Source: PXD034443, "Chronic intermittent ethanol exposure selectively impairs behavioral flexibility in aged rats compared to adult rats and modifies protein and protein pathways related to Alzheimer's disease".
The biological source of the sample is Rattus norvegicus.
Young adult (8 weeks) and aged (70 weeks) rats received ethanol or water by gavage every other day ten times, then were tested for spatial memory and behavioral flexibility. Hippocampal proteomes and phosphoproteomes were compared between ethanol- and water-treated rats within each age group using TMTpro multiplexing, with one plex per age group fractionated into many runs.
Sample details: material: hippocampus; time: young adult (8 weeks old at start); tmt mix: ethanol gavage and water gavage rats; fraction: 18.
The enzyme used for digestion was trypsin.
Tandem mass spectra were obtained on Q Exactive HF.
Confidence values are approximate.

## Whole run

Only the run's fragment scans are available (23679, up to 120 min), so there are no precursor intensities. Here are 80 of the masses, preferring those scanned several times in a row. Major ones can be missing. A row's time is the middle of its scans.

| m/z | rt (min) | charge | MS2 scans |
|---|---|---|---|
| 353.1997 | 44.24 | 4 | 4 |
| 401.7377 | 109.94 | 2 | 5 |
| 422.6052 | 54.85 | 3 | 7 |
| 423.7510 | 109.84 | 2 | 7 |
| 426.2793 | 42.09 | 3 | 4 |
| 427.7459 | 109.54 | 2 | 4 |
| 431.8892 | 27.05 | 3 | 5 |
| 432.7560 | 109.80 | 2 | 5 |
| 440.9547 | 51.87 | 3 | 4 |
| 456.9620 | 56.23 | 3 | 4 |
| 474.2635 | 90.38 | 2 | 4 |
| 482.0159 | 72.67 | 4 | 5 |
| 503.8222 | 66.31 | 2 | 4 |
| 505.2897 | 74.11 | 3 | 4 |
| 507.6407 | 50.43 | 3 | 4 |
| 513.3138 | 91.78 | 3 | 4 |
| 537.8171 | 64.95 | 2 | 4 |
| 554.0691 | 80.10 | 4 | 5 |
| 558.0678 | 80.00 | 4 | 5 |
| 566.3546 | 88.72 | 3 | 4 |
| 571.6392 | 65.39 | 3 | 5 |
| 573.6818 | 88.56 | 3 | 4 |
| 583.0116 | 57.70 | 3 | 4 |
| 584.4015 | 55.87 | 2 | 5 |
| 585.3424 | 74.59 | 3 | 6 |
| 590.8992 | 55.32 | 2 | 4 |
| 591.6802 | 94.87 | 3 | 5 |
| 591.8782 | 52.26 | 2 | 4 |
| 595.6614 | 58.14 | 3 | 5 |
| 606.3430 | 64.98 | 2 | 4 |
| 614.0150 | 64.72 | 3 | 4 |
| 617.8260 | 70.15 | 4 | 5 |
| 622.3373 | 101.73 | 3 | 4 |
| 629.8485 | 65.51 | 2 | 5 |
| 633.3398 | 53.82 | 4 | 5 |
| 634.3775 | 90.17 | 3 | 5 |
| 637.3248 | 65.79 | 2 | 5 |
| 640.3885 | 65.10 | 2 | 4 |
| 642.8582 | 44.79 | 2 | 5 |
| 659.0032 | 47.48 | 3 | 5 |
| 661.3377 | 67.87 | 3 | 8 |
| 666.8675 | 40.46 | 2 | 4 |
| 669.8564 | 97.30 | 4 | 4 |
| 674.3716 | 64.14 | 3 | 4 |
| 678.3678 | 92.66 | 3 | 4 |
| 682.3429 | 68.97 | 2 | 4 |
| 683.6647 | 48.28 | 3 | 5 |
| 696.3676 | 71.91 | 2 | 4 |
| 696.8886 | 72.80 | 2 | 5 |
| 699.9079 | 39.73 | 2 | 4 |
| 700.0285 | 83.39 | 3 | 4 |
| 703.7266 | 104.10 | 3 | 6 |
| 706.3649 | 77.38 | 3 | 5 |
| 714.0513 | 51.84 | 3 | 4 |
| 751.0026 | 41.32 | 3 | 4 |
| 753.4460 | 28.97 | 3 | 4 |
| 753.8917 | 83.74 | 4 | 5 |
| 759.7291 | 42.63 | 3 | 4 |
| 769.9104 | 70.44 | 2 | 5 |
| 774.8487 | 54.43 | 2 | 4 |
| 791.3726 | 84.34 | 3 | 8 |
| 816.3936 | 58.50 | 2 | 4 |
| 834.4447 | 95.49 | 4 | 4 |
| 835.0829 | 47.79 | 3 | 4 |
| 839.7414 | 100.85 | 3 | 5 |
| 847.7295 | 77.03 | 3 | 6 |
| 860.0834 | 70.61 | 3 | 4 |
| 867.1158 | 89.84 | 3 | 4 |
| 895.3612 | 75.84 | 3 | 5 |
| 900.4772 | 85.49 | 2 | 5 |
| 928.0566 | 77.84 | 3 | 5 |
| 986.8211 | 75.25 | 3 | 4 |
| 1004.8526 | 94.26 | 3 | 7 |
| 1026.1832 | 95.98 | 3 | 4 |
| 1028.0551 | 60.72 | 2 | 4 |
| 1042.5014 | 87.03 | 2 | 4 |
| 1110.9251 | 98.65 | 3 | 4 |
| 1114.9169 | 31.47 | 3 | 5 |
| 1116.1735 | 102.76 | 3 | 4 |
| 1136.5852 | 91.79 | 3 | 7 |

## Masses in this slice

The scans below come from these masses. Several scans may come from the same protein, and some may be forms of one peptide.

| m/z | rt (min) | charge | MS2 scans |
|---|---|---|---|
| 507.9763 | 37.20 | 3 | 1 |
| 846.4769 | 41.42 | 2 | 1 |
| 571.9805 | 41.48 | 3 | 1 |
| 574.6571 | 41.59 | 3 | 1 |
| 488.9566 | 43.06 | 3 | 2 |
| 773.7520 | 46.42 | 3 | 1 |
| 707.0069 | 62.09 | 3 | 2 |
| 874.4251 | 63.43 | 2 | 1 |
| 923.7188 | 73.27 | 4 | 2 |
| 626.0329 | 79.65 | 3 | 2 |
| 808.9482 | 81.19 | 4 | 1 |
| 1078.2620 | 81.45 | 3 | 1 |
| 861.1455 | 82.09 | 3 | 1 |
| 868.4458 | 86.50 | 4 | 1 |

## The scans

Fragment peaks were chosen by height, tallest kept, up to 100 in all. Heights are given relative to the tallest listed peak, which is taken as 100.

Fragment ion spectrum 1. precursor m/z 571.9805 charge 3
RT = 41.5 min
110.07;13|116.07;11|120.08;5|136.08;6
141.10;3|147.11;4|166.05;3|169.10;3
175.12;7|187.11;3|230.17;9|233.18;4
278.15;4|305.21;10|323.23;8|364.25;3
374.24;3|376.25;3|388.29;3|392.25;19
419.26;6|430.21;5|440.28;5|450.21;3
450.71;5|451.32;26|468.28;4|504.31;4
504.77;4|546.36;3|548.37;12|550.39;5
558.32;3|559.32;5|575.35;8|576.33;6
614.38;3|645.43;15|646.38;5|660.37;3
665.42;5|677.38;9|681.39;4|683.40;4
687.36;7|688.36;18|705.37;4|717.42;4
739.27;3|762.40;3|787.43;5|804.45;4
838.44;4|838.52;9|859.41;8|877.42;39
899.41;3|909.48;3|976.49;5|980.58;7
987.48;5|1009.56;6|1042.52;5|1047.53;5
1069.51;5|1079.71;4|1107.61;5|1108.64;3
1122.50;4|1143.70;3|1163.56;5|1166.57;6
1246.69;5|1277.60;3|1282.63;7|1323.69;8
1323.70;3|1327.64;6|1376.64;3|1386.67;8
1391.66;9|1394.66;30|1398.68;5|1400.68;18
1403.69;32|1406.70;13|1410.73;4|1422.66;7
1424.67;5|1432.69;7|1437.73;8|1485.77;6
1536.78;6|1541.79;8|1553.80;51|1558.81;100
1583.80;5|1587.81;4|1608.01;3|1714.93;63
First choice: no peptide assigned

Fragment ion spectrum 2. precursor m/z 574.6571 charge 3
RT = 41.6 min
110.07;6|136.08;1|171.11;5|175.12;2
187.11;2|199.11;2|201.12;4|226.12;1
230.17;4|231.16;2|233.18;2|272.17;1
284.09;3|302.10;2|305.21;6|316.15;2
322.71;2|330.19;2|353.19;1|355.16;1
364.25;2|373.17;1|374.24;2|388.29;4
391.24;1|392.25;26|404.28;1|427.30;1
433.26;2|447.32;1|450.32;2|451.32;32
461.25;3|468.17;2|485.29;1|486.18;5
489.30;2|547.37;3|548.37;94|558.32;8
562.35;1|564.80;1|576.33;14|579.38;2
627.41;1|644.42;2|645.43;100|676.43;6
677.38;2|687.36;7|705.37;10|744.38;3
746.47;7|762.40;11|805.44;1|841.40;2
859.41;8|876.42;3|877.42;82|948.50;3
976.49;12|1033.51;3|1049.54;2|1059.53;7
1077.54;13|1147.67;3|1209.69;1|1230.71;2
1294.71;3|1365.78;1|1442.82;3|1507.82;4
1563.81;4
First choice: [TMTpro]-SPSEGDVTPPK[TMTpro]
Chance of being right: 99%
What each peak is: 171.11 [TP-CO internal] | 199.11 [TP internal] | 201.12 [VT internal] | 284.09 [EGD-H2O internal] | 302.10 [EGD internal] | 305.21 [intact tag] | 316.15 [DVT internal] | 364.25 [a1] | 373.17 [GDVT internal] | 392.25 [b1] | 451.32 [y1] | 486.18 [PSEGD internal] | 489.30 [b2] | 548.37 [y2] | 558.32 [b3-H2O] | 576.33 [b3] | 627.41 [y3-H2O] | 645.43 [y3] | 677.38 [a4] | 687.36 [b4-H2O] | 705.37 [b4] | 744.38 [b5-H2O] | 746.47 [y4] | 762.40 [b5] | 859.41 [b6-H2O] | 877.42 [b6] | 948.50 [a7] | 976.49 [b7] | 1049.54 [a8] | 1059.53 [b8-H2O] | 1077.54 [b8]

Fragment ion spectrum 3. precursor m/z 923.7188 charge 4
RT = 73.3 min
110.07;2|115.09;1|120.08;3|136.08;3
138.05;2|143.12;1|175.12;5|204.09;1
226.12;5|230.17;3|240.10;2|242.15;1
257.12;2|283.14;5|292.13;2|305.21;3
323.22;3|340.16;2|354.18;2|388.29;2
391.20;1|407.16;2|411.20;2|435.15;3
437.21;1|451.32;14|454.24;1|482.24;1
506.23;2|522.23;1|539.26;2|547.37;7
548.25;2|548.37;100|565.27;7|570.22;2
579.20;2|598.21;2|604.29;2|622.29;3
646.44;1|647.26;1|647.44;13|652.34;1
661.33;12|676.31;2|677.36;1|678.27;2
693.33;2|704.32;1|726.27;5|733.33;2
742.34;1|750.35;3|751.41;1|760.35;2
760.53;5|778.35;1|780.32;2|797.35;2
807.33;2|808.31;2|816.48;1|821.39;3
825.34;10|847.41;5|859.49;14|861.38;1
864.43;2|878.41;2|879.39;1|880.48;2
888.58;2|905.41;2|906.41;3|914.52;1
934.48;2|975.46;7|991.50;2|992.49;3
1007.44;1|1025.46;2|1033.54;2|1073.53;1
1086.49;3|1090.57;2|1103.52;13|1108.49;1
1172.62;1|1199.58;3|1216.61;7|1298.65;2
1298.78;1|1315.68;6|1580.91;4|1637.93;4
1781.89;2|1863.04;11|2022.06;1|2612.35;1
First choice: FGDDYQVVTTSSSGSGLQPQGPGQGPQQQLVPK[TMTpro]
Chance of being right: 90%
What each peak is: 120.08 [Imm-F] | 136.08 [Imm-Y] | 226.12 [QP internal] | 242.15 [LQ internal] | 257.12 [QQ internal] | 283.14 [PQG internal] | 292.13 [a3] | 305.21 [intact tag] | 340.16 [QGPG internal] | 354.18 [QPQ internal] | 391.20 [YQV internal] | 407.16 [a4] | 411.20 [QPQG internal] | 435.15 [b4] | 437.21 [PQGPG internal] | 451.32 [y1] | 482.24 [PQQQ internal] | 506.23 [DYQV internal] | 548.37 [y2] | 565.27 [PQGPGQ internal] | 570.22 [a5] | 598.21 [b5] | 647.44 [y3] | 726.27 [b6] | 760.53 [y4] | 797.35 [a7] | 807.33 [b7-H2O] | 808.31 [b7-NH3] | 825.34 [b7] | 888.58 [y5] | 906.41 [b8-H2O] | 1007.44 [b9-H2O] | 1025.46 [b9] | 1108.49 [b10-H2O] | 1298.78 [y9] | 1580.91 [y12] | 1637.93 [y13] | 1863.04 [y15]

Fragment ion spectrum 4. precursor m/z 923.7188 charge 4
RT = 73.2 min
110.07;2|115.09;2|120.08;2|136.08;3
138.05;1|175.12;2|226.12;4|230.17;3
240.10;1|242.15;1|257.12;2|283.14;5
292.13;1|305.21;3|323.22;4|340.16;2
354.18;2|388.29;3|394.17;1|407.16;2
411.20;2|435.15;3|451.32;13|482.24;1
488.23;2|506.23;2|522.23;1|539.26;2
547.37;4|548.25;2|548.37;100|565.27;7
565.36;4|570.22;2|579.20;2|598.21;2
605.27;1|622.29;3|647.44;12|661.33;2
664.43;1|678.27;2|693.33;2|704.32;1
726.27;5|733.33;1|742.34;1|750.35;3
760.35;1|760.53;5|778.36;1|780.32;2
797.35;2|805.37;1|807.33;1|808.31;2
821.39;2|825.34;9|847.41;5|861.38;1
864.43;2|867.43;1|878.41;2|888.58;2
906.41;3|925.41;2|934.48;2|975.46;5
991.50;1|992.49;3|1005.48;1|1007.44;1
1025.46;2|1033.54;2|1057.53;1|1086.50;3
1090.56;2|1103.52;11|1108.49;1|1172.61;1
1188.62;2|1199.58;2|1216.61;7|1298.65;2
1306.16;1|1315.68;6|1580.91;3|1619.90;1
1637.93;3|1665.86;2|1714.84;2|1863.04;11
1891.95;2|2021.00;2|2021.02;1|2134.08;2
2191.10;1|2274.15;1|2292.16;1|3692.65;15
The same precursor as scan 3 and at about the same time. Recurring here: that scan's y1, y2, y3, y4, y5, y12, y13 and y15.
First choice: FGDDYQVVTTSSSGSGLQPQGPGQGPQQQLVPK[TMTpro]
Chance of being right: 90%
What each peak is: 120.08 [Imm-F] | 136.08 [Imm-Y] | 226.12 [QP internal] | 242.15 [LQ internal] | 257.12 [QQ internal] | 283.14 [PQG internal] | 292.13 [a3] | 305.21 [intact tag] | 340.16 [QGPG internal] | 354.18 [QPQ internal] | 407.16 [a4] | 411.20 [QPQG internal] | 435.15 [b4] | 451.32 [y1] | 482.24 [PQQQ internal] | 506.23 [DYQV internal] | 548.37 [y2] | 565.27 [PQGPGQ internal] | 570.22 [a5] | 598.21 [b5] | 647.44 [y3] | 726.27 [b6] | 760.53 [y4] | 797.35 [a7] | 807.33 [b7-H2O] | 808.31 [b7-NH3] | 825.34 [b7] | 888.58 [y5] | 1007.44 [b9-H2O] | 1025.46 [b9] | 1108.49 [b10-H2O] | 1580.91 [y12] | 1637.93 [y13] | 1863.04 [y15]

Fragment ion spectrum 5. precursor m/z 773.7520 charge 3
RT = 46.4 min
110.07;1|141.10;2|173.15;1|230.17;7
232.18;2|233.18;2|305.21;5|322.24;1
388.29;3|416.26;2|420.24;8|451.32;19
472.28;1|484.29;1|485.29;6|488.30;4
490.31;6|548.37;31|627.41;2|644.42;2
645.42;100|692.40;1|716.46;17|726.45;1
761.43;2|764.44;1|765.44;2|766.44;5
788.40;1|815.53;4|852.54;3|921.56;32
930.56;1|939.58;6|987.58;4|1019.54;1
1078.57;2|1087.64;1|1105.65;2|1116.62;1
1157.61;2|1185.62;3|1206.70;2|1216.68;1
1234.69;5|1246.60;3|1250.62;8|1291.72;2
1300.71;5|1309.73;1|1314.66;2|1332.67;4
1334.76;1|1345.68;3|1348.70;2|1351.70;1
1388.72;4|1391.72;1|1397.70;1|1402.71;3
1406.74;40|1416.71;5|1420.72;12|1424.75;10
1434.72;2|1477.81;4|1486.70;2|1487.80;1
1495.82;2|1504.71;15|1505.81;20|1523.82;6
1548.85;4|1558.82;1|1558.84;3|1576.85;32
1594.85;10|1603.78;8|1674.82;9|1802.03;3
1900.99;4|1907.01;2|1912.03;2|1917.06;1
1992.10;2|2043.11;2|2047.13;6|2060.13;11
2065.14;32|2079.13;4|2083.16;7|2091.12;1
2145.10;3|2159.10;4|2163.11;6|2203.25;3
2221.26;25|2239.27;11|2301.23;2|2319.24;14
First choice: [TMTpro]-DK[TMTpro]S[Phospho]PSEGDVAPPK[TMTpro]
Chance of being right: 99%
What each peak is: 305.21 [intact tag] | 420.24 [b1] | 451.32 [y1] | 485.29 [y7-H2O 2+] | 548.37 [y2] | 627.41 [y3-H2O] | 645.42 [y3] | 716.46 [y4] | 815.53 [y5] | 852.54 [b2] | 921.56 [b3-H3PO4] | 930.56 [y6] | 987.58 [y7] | 1019.54 [b3] | 1105.65 [b5-H3PO4] | 1116.62 [y8] | 1185.62 [b5-H2O] | 1234.69 [b6-H3PO4] | 1291.72 [b7-H3PO4] | 1300.71 [y10] | 1314.66 [b6-H2O] | 1332.67 [b6] | 1406.74 [b8-H3PO4] | 1486.70 [b8-H2O] | 1504.71 [b8] | 1505.81 [b9-H3PO4] | 1576.85 [b10-H3PO4] | 1603.78 [b9] | 1674.82 [b10] | 1802.03 [y12-H3PO4] | 2319.24 [prec]

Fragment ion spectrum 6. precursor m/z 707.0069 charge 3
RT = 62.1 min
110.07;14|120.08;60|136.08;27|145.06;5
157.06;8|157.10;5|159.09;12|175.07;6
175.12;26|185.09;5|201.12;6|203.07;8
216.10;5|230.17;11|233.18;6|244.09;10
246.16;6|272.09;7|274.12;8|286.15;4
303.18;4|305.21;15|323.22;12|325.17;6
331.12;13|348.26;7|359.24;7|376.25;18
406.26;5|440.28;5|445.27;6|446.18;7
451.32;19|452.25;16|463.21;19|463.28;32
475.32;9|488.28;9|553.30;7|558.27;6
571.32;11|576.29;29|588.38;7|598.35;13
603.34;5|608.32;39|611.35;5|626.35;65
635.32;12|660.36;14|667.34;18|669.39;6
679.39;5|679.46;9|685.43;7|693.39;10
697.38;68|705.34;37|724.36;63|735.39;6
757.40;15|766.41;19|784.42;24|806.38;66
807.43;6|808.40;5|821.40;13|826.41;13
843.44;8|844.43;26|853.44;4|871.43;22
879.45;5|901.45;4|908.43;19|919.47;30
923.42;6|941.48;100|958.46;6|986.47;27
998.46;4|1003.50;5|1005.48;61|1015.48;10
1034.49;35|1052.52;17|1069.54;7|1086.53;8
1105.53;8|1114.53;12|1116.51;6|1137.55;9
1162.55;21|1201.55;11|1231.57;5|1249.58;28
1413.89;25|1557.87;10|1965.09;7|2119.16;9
First choice: [TMTpro]-ASYASSDQPSWM[Oxidation]ELAR
Chance of being right: 99%
What each peak is: 136.08 [Imm-Y] | 159.09 [Imm-W] | 175.12 [y1] | 246.16 [y2] | 305.21 [intact tag] | 331.12 [SDQ internal] | 348.26 [a1] | 359.24 [y3] | 376.25 [b1] | 445.27 [b2-H2O] | 463.28 [b2] | 488.28 [y4] | 558.27 [y9-H2O 2+] | 571.32 [y5-CH4SO] | 598.35 [a3] | 626.35 [b3] | 635.32 [y5] | 669.39 [a4] | 697.38 [b4] | 757.40 [y6-CH4SO] | 766.41 [b5-H2O] | 784.42 [b5] | 821.40 [y6] | 844.43 [y7-CH4SO] | 853.44 [b6-H2O] | 908.43 [y7] | 941.48 [y8-CH4SO] | 986.47 [b7] | 1005.48 [y8] | 1069.54 [y9-CH4SO] | 1114.53 [b8] | 1116.51 [y9-NH3]

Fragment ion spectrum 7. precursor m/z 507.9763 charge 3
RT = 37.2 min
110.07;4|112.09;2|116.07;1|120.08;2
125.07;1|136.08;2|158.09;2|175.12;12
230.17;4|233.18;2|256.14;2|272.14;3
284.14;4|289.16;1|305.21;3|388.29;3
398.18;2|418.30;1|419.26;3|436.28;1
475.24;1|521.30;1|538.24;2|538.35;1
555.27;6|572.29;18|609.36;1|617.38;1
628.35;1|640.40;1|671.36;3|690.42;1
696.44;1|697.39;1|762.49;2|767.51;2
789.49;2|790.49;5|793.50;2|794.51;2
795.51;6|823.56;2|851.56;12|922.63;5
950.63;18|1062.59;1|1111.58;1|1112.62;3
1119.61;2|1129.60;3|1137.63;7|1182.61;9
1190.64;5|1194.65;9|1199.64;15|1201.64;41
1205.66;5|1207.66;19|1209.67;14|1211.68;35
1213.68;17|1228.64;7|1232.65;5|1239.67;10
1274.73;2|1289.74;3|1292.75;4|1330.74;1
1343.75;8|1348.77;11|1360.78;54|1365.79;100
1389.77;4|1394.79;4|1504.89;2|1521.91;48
First choice: [TMTpro]-NK[TMTpro]VPWNR
Chance of being right: 90%
What each peak is: 112.09 [Imm-R-NH3] | 158.09 [y1-NH3] | 175.12 [y1] | 272.14 [y2-NH3] | 289.16 [y2] | 305.21 [intact tag] | 419.26 [b1] | 475.24 [y3] | 555.27 [y4-NH3] | 572.29 [y4] | 617.38 [b5 2+] | 671.36 [y5] | 823.56 [a2] | 851.56 [b2] | 922.63 [a3] | 950.63 [b3] | 1521.91 [prec]

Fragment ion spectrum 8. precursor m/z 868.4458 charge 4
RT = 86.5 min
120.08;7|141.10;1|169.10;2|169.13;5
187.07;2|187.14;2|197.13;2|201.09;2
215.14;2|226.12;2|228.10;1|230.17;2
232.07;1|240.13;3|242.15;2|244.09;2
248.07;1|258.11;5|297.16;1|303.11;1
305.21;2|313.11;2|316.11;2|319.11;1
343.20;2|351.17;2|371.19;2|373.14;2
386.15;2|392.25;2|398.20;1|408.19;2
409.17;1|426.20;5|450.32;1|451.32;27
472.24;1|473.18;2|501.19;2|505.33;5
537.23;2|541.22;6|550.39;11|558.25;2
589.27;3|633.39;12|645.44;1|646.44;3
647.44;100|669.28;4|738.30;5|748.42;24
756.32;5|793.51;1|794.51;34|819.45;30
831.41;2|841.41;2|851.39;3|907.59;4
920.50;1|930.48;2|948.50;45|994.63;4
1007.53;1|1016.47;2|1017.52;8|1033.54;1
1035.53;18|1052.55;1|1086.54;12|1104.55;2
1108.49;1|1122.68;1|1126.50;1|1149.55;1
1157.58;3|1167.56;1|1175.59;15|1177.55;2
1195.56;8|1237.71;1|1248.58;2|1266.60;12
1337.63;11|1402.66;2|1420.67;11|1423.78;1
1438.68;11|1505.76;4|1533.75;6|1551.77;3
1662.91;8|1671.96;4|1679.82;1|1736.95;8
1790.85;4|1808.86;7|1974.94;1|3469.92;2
First choice: [TMTpro]-SLQDAESC[Carbamidomethyl]AATLQEPAAGEDQSLFPVK[TMTpro]
Chance of being right: 99%
What each peak is: 120.08 [Imm-F] | 141.10 [PA-CO internal] | 169.10 [PA internal] | 169.13 [PV-CO internal] | 187.07 [DA internal] | 187.14 [TL-CO internal] | 197.13 [PV internal] | 201.09 [AE internal] | 215.14 [TL internal] | 232.07 [C[Carbamidomethyl]A internal] | 240.13 [PAA internal] | 242.15 [LQ internal] | 244.09 [QD internal] | 248.07 [SC[Carbamidomethyl] internal] | 258.11 [QE internal] | 297.16 [PAAG internal] | 303.11 [C[Carbamidomethyl]AA internal] | 305.21 [intact tag] | 316.11 [DAE internal] | 319.11 [SC[Carbamidomethyl]A internal] | 343.20 [TLQ internal] | 371.19 [LQE internal] | 373.14 [EDQ internal] | 392.25 [b1] | 426.20 [QEPA internal] | 451.32 [y1] | 472.24 [TLQE internal] | 505.33 [b2] | 541.22 [PAAGED internal] | 550.39 [y2] | 633.39 [b3] | 647.44 [y3] | 748.42 [b4] | 794.51 [y4] | 819.45 [b5] | 907.59 [y5] | 920.50 [a6] | 930.48 [b6-H2O] | 948.50 [b6] | 994.63 [y6] | 1007.53 [a7] | 1017.52 [b7-H2O] | 1035.53 [b7] | 1122.68 [y7] | 1167.56 [a8] | 1177.55 [b8-H2O] | 1195.56 [b8] | 1237.71 [y8] | 1248.58 [b9-H2O] | 1266.60 [b9] | 1337.63 [b10] | 1420.67 [b11-H2O] | 1423.78 [y10] | 1438.68 [b11] | 1533.75 [b12-H2O] | 1551.77 [b12] | 1662.91 [y13] | 1679.82 [b13] | 1790.85 [b14-H2O] | 1808.86 [b14]

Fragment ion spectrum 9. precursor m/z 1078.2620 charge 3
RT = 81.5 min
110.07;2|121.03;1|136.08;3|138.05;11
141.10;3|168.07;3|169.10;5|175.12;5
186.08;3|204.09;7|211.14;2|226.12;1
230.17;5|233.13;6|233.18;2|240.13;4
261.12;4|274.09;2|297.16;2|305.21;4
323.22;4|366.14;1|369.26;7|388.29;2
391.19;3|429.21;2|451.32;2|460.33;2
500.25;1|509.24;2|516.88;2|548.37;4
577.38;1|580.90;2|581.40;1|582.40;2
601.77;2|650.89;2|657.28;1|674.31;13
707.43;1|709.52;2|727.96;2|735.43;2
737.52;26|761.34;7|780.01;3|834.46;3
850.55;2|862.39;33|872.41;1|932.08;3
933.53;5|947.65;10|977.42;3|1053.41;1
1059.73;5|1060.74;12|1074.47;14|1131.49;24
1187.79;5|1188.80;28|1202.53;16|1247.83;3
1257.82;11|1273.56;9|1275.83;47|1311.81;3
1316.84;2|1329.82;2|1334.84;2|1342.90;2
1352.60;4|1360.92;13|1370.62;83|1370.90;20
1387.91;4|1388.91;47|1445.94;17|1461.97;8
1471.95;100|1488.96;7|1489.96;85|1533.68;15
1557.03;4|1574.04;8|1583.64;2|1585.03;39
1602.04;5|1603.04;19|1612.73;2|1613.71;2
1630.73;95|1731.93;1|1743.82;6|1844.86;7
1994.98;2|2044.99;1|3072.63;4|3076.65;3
First choice: [TMTpro]-K[TMTpro]PLLQSLTLPYPAAGPDTSPGESER
Chance of being right: 99%
What each peak is: 136.08 [Imm-Y] | 141.10 [PA-CO internal] | 169.10 [PA internal] | 175.12 [y1] | 211.14 [PL internal] | 226.12 [AGP internal] | 233.13 [PY-CO internal] | 240.13 [PAA internal] | 261.12 [PY internal] | 297.16 [PAAG internal] | 305.21 [intact tag] | 369.26 [b1 2+] | 391.19 [y3] | 429.21 [PYPA internal] | 500.25 [PYPAA internal] | 509.24 [PAAGPD internal] | 601.77 [y12 2+] | 657.28 [y6-NH3] | 674.31 [y6] | 709.52 [a1] | 737.52 [b1] | 761.34 [y7] | 850.55 [b10 2+] | 862.39 [y8] | 872.41 [y17 2+] | 932.08 [b11 2+] | 947.65 [b3] | 977.42 [y9] | 1060.74 [b4] | 1074.47 [y10] | 1131.49 [y11] | 1188.80 [b5] | 1202.53 [y12] | 1247.83 [a6] | 1257.82 [b6-H2O] | 1273.56 [y13] | 1275.83 [b6] | 1352.60 [y14-H2O] | 1360.92 [a7] | 1370.62 [y14] | 1370.90 [b7-H2O] | 1388.91 [b7] | 1461.97 [a8] | 1471.95 [b8-H2O] | 1489.96 [b8] | 1533.68 [y15] | 1585.03 [b9-H2O] | 1603.04 [b9] | 1612.73 [y16-H2O] | 1613.71 [y16-NH3] | 1630.73 [y16] | 1743.82 [y17] | 1844.86 [y18] | 2044.99 [y20]

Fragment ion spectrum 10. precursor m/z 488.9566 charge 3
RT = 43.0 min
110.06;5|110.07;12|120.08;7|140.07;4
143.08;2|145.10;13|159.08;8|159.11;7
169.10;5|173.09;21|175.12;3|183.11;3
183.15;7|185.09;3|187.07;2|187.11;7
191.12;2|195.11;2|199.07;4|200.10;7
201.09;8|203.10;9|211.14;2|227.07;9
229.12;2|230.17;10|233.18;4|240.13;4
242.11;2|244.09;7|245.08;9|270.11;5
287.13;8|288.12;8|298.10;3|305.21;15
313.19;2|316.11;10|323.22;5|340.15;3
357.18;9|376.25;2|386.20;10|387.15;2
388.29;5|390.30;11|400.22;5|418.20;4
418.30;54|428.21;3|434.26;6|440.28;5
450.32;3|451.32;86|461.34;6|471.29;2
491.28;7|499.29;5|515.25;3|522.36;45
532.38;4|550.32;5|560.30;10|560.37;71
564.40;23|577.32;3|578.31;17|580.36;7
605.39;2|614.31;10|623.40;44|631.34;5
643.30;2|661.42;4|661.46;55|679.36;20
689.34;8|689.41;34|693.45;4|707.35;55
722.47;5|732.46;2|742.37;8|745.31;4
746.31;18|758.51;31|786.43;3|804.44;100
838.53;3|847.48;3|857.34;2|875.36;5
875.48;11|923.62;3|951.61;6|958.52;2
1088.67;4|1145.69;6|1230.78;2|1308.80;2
First choice: [TMTpro]-EGSEPPLK[TMTpro]
Chance of being right: 99%
What each peak is: 305.21 [intact tag] | 434.26 [b1] | 451.32 [y1] | 491.28 [b2] | 550.32 [a3] | 560.30 [b3-H2O] | 564.40 [y2] | 578.31 [b3] | 661.46 [y3] | 679.36 [a4] | 689.34 [b4-H2O] | 707.35 [b4] | 758.51 [y4]

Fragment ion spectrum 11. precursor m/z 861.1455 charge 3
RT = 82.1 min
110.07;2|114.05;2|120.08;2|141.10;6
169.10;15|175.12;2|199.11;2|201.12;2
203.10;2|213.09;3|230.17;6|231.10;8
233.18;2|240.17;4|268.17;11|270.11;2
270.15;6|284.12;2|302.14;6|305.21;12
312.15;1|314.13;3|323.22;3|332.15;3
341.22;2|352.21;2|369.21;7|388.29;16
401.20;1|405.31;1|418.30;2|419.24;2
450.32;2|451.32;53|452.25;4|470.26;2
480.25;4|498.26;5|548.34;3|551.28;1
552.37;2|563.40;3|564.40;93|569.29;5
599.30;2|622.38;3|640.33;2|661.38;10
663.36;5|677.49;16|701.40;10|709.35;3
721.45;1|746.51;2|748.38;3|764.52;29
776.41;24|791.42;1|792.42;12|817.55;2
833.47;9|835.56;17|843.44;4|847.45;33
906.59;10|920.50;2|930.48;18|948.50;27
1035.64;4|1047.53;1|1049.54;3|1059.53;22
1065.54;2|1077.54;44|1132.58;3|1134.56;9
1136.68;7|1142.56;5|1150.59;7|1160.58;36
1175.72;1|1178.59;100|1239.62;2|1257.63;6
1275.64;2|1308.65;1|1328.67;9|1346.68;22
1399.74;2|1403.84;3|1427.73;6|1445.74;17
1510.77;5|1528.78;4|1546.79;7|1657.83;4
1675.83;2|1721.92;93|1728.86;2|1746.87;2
First choice: [Acetyl]-ADK[TMTpro]DATETPAVTEAASILK[TMTpro]
Chance of being right: 99%
What each peak is: 114.05 [b1] | 141.10 [PA-CO internal] | 169.10 [PA internal] | 199.11 [TP internal] | 201.12 [VT internal] | 203.10 [TE-CO internal] | 213.09 [TE-H2O internal] | 231.10 [TE internal] | 268.17 [PAV internal] | 270.15 [TPA internal] | 284.12 [ATE-H2O internal] | 302.14 [ATE internal] | 305.21 [intact tag] | 314.13 [TET-H2O internal] | 332.15 [TET internal] | 369.21 [TPAV internal] | 401.20 [AVTE internal] | 451.32 [y1] | 498.26 [PAVTE internal] | 548.34 [DK[TMTpro] internal] | 564.40 [y2] | 569.29 [PAVTEA internal] | 661.38 [b3] | 663.36 [DK[TMTpro]D internal] | 677.49 [y3] | 746.51 [y4-H2O] | 764.52 [y4] | 776.41 [b4] | 817.55 [y5-H2O] | 835.56 [y5] | 847.45 [b5] | 906.59 [y6] | 920.50 [a6] | 930.48 [b6-H2O] | 948.50 [b6] | 1035.64 [y7] | 1049.54 [a7] | 1059.53 [b7-H2O] | 1077.54 [b7] | 1136.68 [y8] | 1150.59 [a8] | 1160.58 [b8-H2O] | 1178.59 [b8] | 1257.63 [b9-H2O] | 1275.64 [b9] | 1328.67 [b10-H2O] | 1346.68 [b10] | 1403.84 [y11] | 1427.73 [b11-H2O] | 1445.74 [b11] | 1528.78 [b12-H2O] | 1546.79 [b12] | 1657.83 [b13-H2O] | 1675.83 [b13] | 1728.86 [b14-H2O] | 1746.87 [b14]

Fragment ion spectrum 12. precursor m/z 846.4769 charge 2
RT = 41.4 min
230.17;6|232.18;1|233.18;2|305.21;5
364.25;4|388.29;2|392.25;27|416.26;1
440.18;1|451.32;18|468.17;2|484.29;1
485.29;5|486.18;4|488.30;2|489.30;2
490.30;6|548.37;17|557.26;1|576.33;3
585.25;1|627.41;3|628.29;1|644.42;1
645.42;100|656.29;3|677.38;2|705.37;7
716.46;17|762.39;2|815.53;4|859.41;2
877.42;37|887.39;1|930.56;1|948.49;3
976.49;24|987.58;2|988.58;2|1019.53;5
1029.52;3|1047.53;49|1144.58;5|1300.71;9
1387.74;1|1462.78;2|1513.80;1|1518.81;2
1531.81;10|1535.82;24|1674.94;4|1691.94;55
Relative to scan 5, this peptide measures about 627.29 Da lighter. The peaks in common include scan 5's y1, y2, y3, y4, y5, y6, y7 and y10. Shifted by that mass: scan 5's b3 to 392.25 (b1 here), b6 to 705.37 (b4 here), b8 to 877.42 (b6 here), b9 to 976.49 (b7 here), b10 to 1047.53 (b8 here).
First choice: [TMTpro]-SPSEGDVAPPK[TMTpro]
Chance of being right: 99%
What each peak is: 305.21 [intact tag] | 364.25 [a1] | 392.25 [b1] | 451.32 [y1] | 485.29 [y7-H2O 2+] | 486.18 [PSEGD internal] | 489.30 [b2] | 548.37 [y2] | 576.33 [b3] | 585.25 [PSEGDV internal] | 627.41 [y3-H2O] | 645.42 [y3] | 677.38 [a4] | 705.37 [b4] | 716.46 [y4] | 762.39 [b5] | 815.53 [y5] | 859.41 [b6-H2O] | 877.42 [b6] | 930.56 [y6] | 948.49 [a7] | 976.49 [b7] | 987.58 [y7] | 988.58 [y7 iso1] | 1019.53 [a8] | 1029.52 [b8-H2O] | 1047.53 [b8] | 1144.58 [b9] | 1300.71 [y10] | 1691.94 [prec]

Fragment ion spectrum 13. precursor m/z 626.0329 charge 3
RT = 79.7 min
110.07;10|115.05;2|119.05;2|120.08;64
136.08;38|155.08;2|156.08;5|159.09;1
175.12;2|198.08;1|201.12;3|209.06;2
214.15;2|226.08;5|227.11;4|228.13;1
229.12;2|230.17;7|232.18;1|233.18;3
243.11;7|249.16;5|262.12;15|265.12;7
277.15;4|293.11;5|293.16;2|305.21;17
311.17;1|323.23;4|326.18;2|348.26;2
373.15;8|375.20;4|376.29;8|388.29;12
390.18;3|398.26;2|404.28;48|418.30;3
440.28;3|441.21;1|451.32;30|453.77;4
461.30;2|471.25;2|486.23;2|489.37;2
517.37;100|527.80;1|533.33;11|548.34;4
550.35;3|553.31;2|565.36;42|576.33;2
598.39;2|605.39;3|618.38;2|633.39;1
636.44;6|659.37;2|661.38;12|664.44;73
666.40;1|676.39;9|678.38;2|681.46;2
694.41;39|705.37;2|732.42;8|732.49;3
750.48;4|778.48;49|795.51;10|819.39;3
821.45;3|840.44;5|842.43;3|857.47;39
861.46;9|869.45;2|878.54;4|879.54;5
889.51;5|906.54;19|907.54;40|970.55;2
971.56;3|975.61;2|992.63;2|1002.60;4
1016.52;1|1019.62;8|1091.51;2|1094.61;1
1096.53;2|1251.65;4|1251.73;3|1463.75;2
First choice: [TMTpro]-VLFNQLYENK[TMTpro]
Chance of being right: 99%
What each peak is: 120.08 [Imm-F] | 136.08 [Imm-Y] | 243.11 [NQ internal] | 249.16 [LY-CO internal] | 262.12 [FN internal] | 265.12 [YE-CO internal] | 277.15 [LY internal] | 293.11 [YE internal] | 305.21 [intact tag] | 375.20 [LFN internal] | 376.29 [a1] | 390.18 [FNQ internal] | 404.28 [b1] | 451.32 [y1] | 489.37 [a2] | 517.37 [b2] | 548.34 [y2-NH3] | 565.36 [y2] | 636.44 [a3] | 664.44 [b3] | 676.39 [y3-H2O] | 694.41 [y3] | 750.48 [a4] | 778.48 [b4] | 840.44 [y4-NH3] | 857.47 [y4] | 878.54 [a5] | 889.51 [b5-NH3] | 906.54 [b5] | 970.55 [y5] | 1002.60 [b6-NH3] | 1019.62 [b6]

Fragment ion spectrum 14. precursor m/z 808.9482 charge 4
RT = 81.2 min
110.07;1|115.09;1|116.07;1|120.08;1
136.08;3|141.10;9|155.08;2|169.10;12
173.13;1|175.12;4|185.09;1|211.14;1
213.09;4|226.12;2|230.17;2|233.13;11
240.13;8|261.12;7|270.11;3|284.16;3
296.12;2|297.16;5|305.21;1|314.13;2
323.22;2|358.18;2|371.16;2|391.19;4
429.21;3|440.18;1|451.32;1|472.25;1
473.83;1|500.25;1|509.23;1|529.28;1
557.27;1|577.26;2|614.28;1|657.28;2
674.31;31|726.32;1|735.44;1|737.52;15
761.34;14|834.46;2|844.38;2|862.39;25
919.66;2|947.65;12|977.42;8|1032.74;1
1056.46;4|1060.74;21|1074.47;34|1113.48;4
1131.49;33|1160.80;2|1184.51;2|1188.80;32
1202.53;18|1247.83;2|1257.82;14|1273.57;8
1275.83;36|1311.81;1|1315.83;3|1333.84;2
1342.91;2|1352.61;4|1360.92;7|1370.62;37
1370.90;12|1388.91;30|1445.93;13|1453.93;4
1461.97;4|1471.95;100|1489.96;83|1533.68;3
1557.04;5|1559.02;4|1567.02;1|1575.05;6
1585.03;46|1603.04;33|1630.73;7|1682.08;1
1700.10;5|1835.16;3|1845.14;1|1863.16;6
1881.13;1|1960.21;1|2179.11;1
Same neutral mass as scan 9, in a different charge state and at about the same time. The peaks in common include that scan's y9, y10, y11, y12, y13, y14, y15 and y16.
First choice: [TMTpro]-K[TMTpro]PLLQSLTLPYPAAGPDTSPGESER
Chance of being right: 99%
What each peak is: 136.08 [Imm-Y] | 141.10 [PA-CO internal] | 155.08 [GP internal] | 169.10 [PA internal] | 175.12 [y1] | 185.09 [SP internal] | 211.14 [PL internal] | 213.09 [PD internal] | 226.12 [AGP internal] | 233.13 [PY-CO internal] | 240.13 [PAA internal] | 261.12 [PY internal] | 270.11 [GPD internal] | 296.12 [PDT-H2O internal] | 297.16 [PAAG internal] | 305.21 [intact tag] | 314.13 [PDT internal] | 358.18 [PYP internal] | 371.16 [GPDT internal] | 391.19 [y3] | 429.21 [PYPA internal] | 500.25 [PYPAA internal] | 509.23 [PAAGPD internal] | 557.27 [PYPAAG internal] | 577.26 [y5] | 657.28 [y6-NH3] | 674.31 [y6] | 737.52 [b1] | 761.34 [y7] | 844.38 [y8-H2O] | 862.39 [y8] | 919.66 [a3] | 947.65 [b3] | 977.42 [y9] | 1032.74 [a4] | 1056.46 [y10-H2O] | 1060.74 [b4] | 1074.47 [y10] | 1113.48 [y11-H2O] | 1131.49 [y11] | 1160.80 [a5] | 1184.51 [y12-H2O] | 1188.80 [b5] | 1202.53 [y12] | 1247.83 [a6] | 1257.82 [b6-H2O] | 1273.57 [y13] | 1275.83 [b6] | 1352.61 [y14-H2O] | 1360.92 [a7] | 1370.62 [y14] | 1370.90 [b7-H2O] | 1388.91 [b7] | 1461.97 [a8] | 1471.95 [b8-H2O] | 1489.96 [b8] | 1533.68 [y15] | 1575.05 [a9] | 1585.03 [b9-H2O] | 1603.04 [b9] | 1630.73 [y16] | 1682.08 [b10-H2O] | 1700.10 [b10] | 1835.16 [a11] | 1845.14 [b11-H2O] | 1863.16 [b11] | 1960.21 [b12]

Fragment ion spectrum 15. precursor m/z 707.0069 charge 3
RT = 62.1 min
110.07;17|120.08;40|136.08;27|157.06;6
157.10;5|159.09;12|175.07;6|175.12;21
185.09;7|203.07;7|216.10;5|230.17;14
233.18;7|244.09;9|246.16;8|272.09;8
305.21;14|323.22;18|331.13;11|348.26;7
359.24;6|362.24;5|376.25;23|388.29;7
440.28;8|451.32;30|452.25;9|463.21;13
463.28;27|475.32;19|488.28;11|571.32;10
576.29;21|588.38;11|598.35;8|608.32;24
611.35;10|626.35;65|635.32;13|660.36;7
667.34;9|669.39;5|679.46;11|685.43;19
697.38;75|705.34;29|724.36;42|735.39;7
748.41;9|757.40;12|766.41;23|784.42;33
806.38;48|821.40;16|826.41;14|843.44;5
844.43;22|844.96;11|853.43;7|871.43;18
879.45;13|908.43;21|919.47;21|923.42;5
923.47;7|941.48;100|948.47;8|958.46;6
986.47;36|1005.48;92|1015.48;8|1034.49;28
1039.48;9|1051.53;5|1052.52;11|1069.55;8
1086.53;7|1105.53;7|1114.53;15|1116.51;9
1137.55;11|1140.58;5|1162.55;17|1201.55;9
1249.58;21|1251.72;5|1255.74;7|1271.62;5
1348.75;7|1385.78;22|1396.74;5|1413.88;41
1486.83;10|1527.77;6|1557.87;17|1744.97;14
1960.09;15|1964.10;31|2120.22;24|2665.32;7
The same precursor as scan 6 and at about the same time. Shared peaks include scan 6's y1, y2, y3, y4, y5, y6, y7 and y8.
First choice: [TMTpro]-ASYASSDQPSWM[Oxidation]ELAR
Chance of being right: 99%
What each peak is: 136.08 [Imm-Y] | 159.09 [Imm-W] | 175.12 [y1] | 246.16 [y2] | 305.21 [intact tag] | 331.13 [SDQ internal] | 348.26 [a1] | 359.24 [y3] | 376.25 [b1] | 463.28 [b2] | 488.28 [y4] | 571.32 [y5-CH4SO] | 598.35 [a3] | 626.35 [b3] | 635.32 [y5] | 669.39 [a4] | 697.38 [b4] | 757.40 [y6-CH4SO] | 766.41 [b5-H2O] | 784.42 [b5] | 821.40 [y6] | 844.43 [y7-CH4SO] | 853.43 [b6-H2O] | 908.43 [y7] | 941.48 [y8-CH4SO] | 986.47 [b7] | 1005.48 [y8] | 1069.55 [y9-CH4SO] | 1114.53 [b8] | 1116.51 [y9-NH3]

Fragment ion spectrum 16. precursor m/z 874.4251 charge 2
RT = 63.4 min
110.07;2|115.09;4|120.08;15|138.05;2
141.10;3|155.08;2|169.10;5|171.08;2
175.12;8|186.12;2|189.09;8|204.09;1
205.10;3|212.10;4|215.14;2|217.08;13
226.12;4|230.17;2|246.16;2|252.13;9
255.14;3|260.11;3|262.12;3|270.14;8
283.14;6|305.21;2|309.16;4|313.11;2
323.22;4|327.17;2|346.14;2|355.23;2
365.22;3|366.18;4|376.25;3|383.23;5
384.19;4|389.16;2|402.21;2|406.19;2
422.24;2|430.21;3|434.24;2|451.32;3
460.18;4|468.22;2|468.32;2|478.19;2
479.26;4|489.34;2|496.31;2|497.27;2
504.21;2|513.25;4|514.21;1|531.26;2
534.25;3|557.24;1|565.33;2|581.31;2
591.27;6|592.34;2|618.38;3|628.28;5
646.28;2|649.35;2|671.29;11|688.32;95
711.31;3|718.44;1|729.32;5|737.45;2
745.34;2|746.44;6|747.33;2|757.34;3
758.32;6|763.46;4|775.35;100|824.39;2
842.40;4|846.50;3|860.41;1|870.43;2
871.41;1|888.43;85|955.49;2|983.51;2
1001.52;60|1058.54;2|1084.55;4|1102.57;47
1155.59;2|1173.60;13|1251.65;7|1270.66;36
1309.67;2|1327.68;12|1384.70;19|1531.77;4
First choice: SEFGGPATLLSPGGAC[Carbamidomethyl]AR
Chance of being right: 99%
What each peak is: 120.08 [Imm-F] | 141.10 [PA-CO internal] | 155.08 [GP internal] | 169.10 [PA internal] | 175.12 [y1] | 189.09 [a2] | 205.10 [FG internal] | 212.10 [GGP internal] | 215.14 [TL internal] | 217.08 [b2] | 226.12 [GPA internal] | 246.16 [y2] | 252.13 [PAT-H2O internal] | 262.12 [FGG internal] | 270.14 [PAT internal] | 283.14 [GGPA internal] | 327.17 [GPAT internal] | 346.14 [b3-H2O] | 383.23 [PATL internal] | 389.16 [y3-NH3] | 406.19 [y3] | 460.18 [b5-H2O] | 478.19 [b5] | 496.31 [PATLL internal] | 514.21 [PGGAC[Carbamidomethyl]A internal] | 534.25 [y5] | 557.24 [b6-H2O] | 591.27 [y6] | 628.28 [b7-H2O] | 646.28 [b7] | 671.29 [y7-NH3] | 688.32 [y7] | 729.32 [b8-H2O] | 747.33 [b8] | 757.34 [y8-H2O] | 758.32 [y8-NH3] | 775.35 [y8] | 842.40 [b9-H2O] | 860.41 [b9] | 870.43 [y9-H2O] | 871.41 [y9-NH3] | 888.43 [y9] | 955.49 [b10-H2O] | 983.51 [y10-H2O] | 1001.52 [y10] | 1084.55 [y11-H2O] | 1102.57 [y11] | 1155.59 [y12-H2O] | 1173.60 [y12] | 1270.66 [y13] | 1309.67 [y14-H2O] | 1327.68 [y14] | 1384.70 [y15] | 1531.77 [y16]

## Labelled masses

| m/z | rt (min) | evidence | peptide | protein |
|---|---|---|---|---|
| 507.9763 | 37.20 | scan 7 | [TMTpro]-NK[TMTpro]VPWNR | Mapk1 |
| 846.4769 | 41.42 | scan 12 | [TMTpro]-SPSEGDVAPPK[TMTpro] | Cracdl |
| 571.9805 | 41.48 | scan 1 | unknown | - |
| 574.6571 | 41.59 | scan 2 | [TMTpro]-SPSEGDVTPPK[TMTpro] | Cracdl |
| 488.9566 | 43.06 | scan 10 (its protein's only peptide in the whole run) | [TMTpro]-EGSEPPLK[TMTpro] | Cadm3 (rests on one peptide) |
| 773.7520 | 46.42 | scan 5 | [TMTpro]-DK[TMTpro]S[Phospho]PSEGDVAPPK[TMTpro] | Cracdl |
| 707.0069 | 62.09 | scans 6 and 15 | [TMTpro]-ASYASSDQPSWM[Oxidation]ELAR | Cracdl |
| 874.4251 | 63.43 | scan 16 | SEFGGPATLLSPGGAC[Carbamidomethyl]AR | Cracdl |
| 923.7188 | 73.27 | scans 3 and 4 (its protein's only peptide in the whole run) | FGDDYQVVTTSSSGSGLQPQGPGQGPQQQLVPK[TMTpro] | Kcnj3 (rests on one peptide) |
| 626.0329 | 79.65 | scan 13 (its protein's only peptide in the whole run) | [TMTpro]-VLFNQLYENK[TMTpro] | Dock1 (rests on one peptide) |
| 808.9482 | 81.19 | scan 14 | [TMTpro]-K[TMTpro]PLLQSLTLPYPAAGPDTSPGESER | Cracdl |
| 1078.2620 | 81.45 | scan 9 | [TMTpro]-K[TMTpro]PLLQSLTLPYPAAGPDTSPGESER | Cracdl |
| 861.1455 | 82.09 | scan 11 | [Acetyl]-ADK[TMTpro]DATETPAVTEAASILK[TMTpro] | Fam114a2 |
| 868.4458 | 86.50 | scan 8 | [TMTpro]-SLQDAESC[Carbamidomethyl]AATLQEPAAGEDQSLFPVK[TMTpro] | Cracdl |

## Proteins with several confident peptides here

- Scans 2, 5, 6, 8, 9, 12, 14, 15 and 16: 7 peptides of CRACD like (Cracdl, A0A8I6AQQ3). These scans cover residues 322-339, 511-523, 576-586, 851-877, 958-982 and 1131-1146 of its 1160 residues.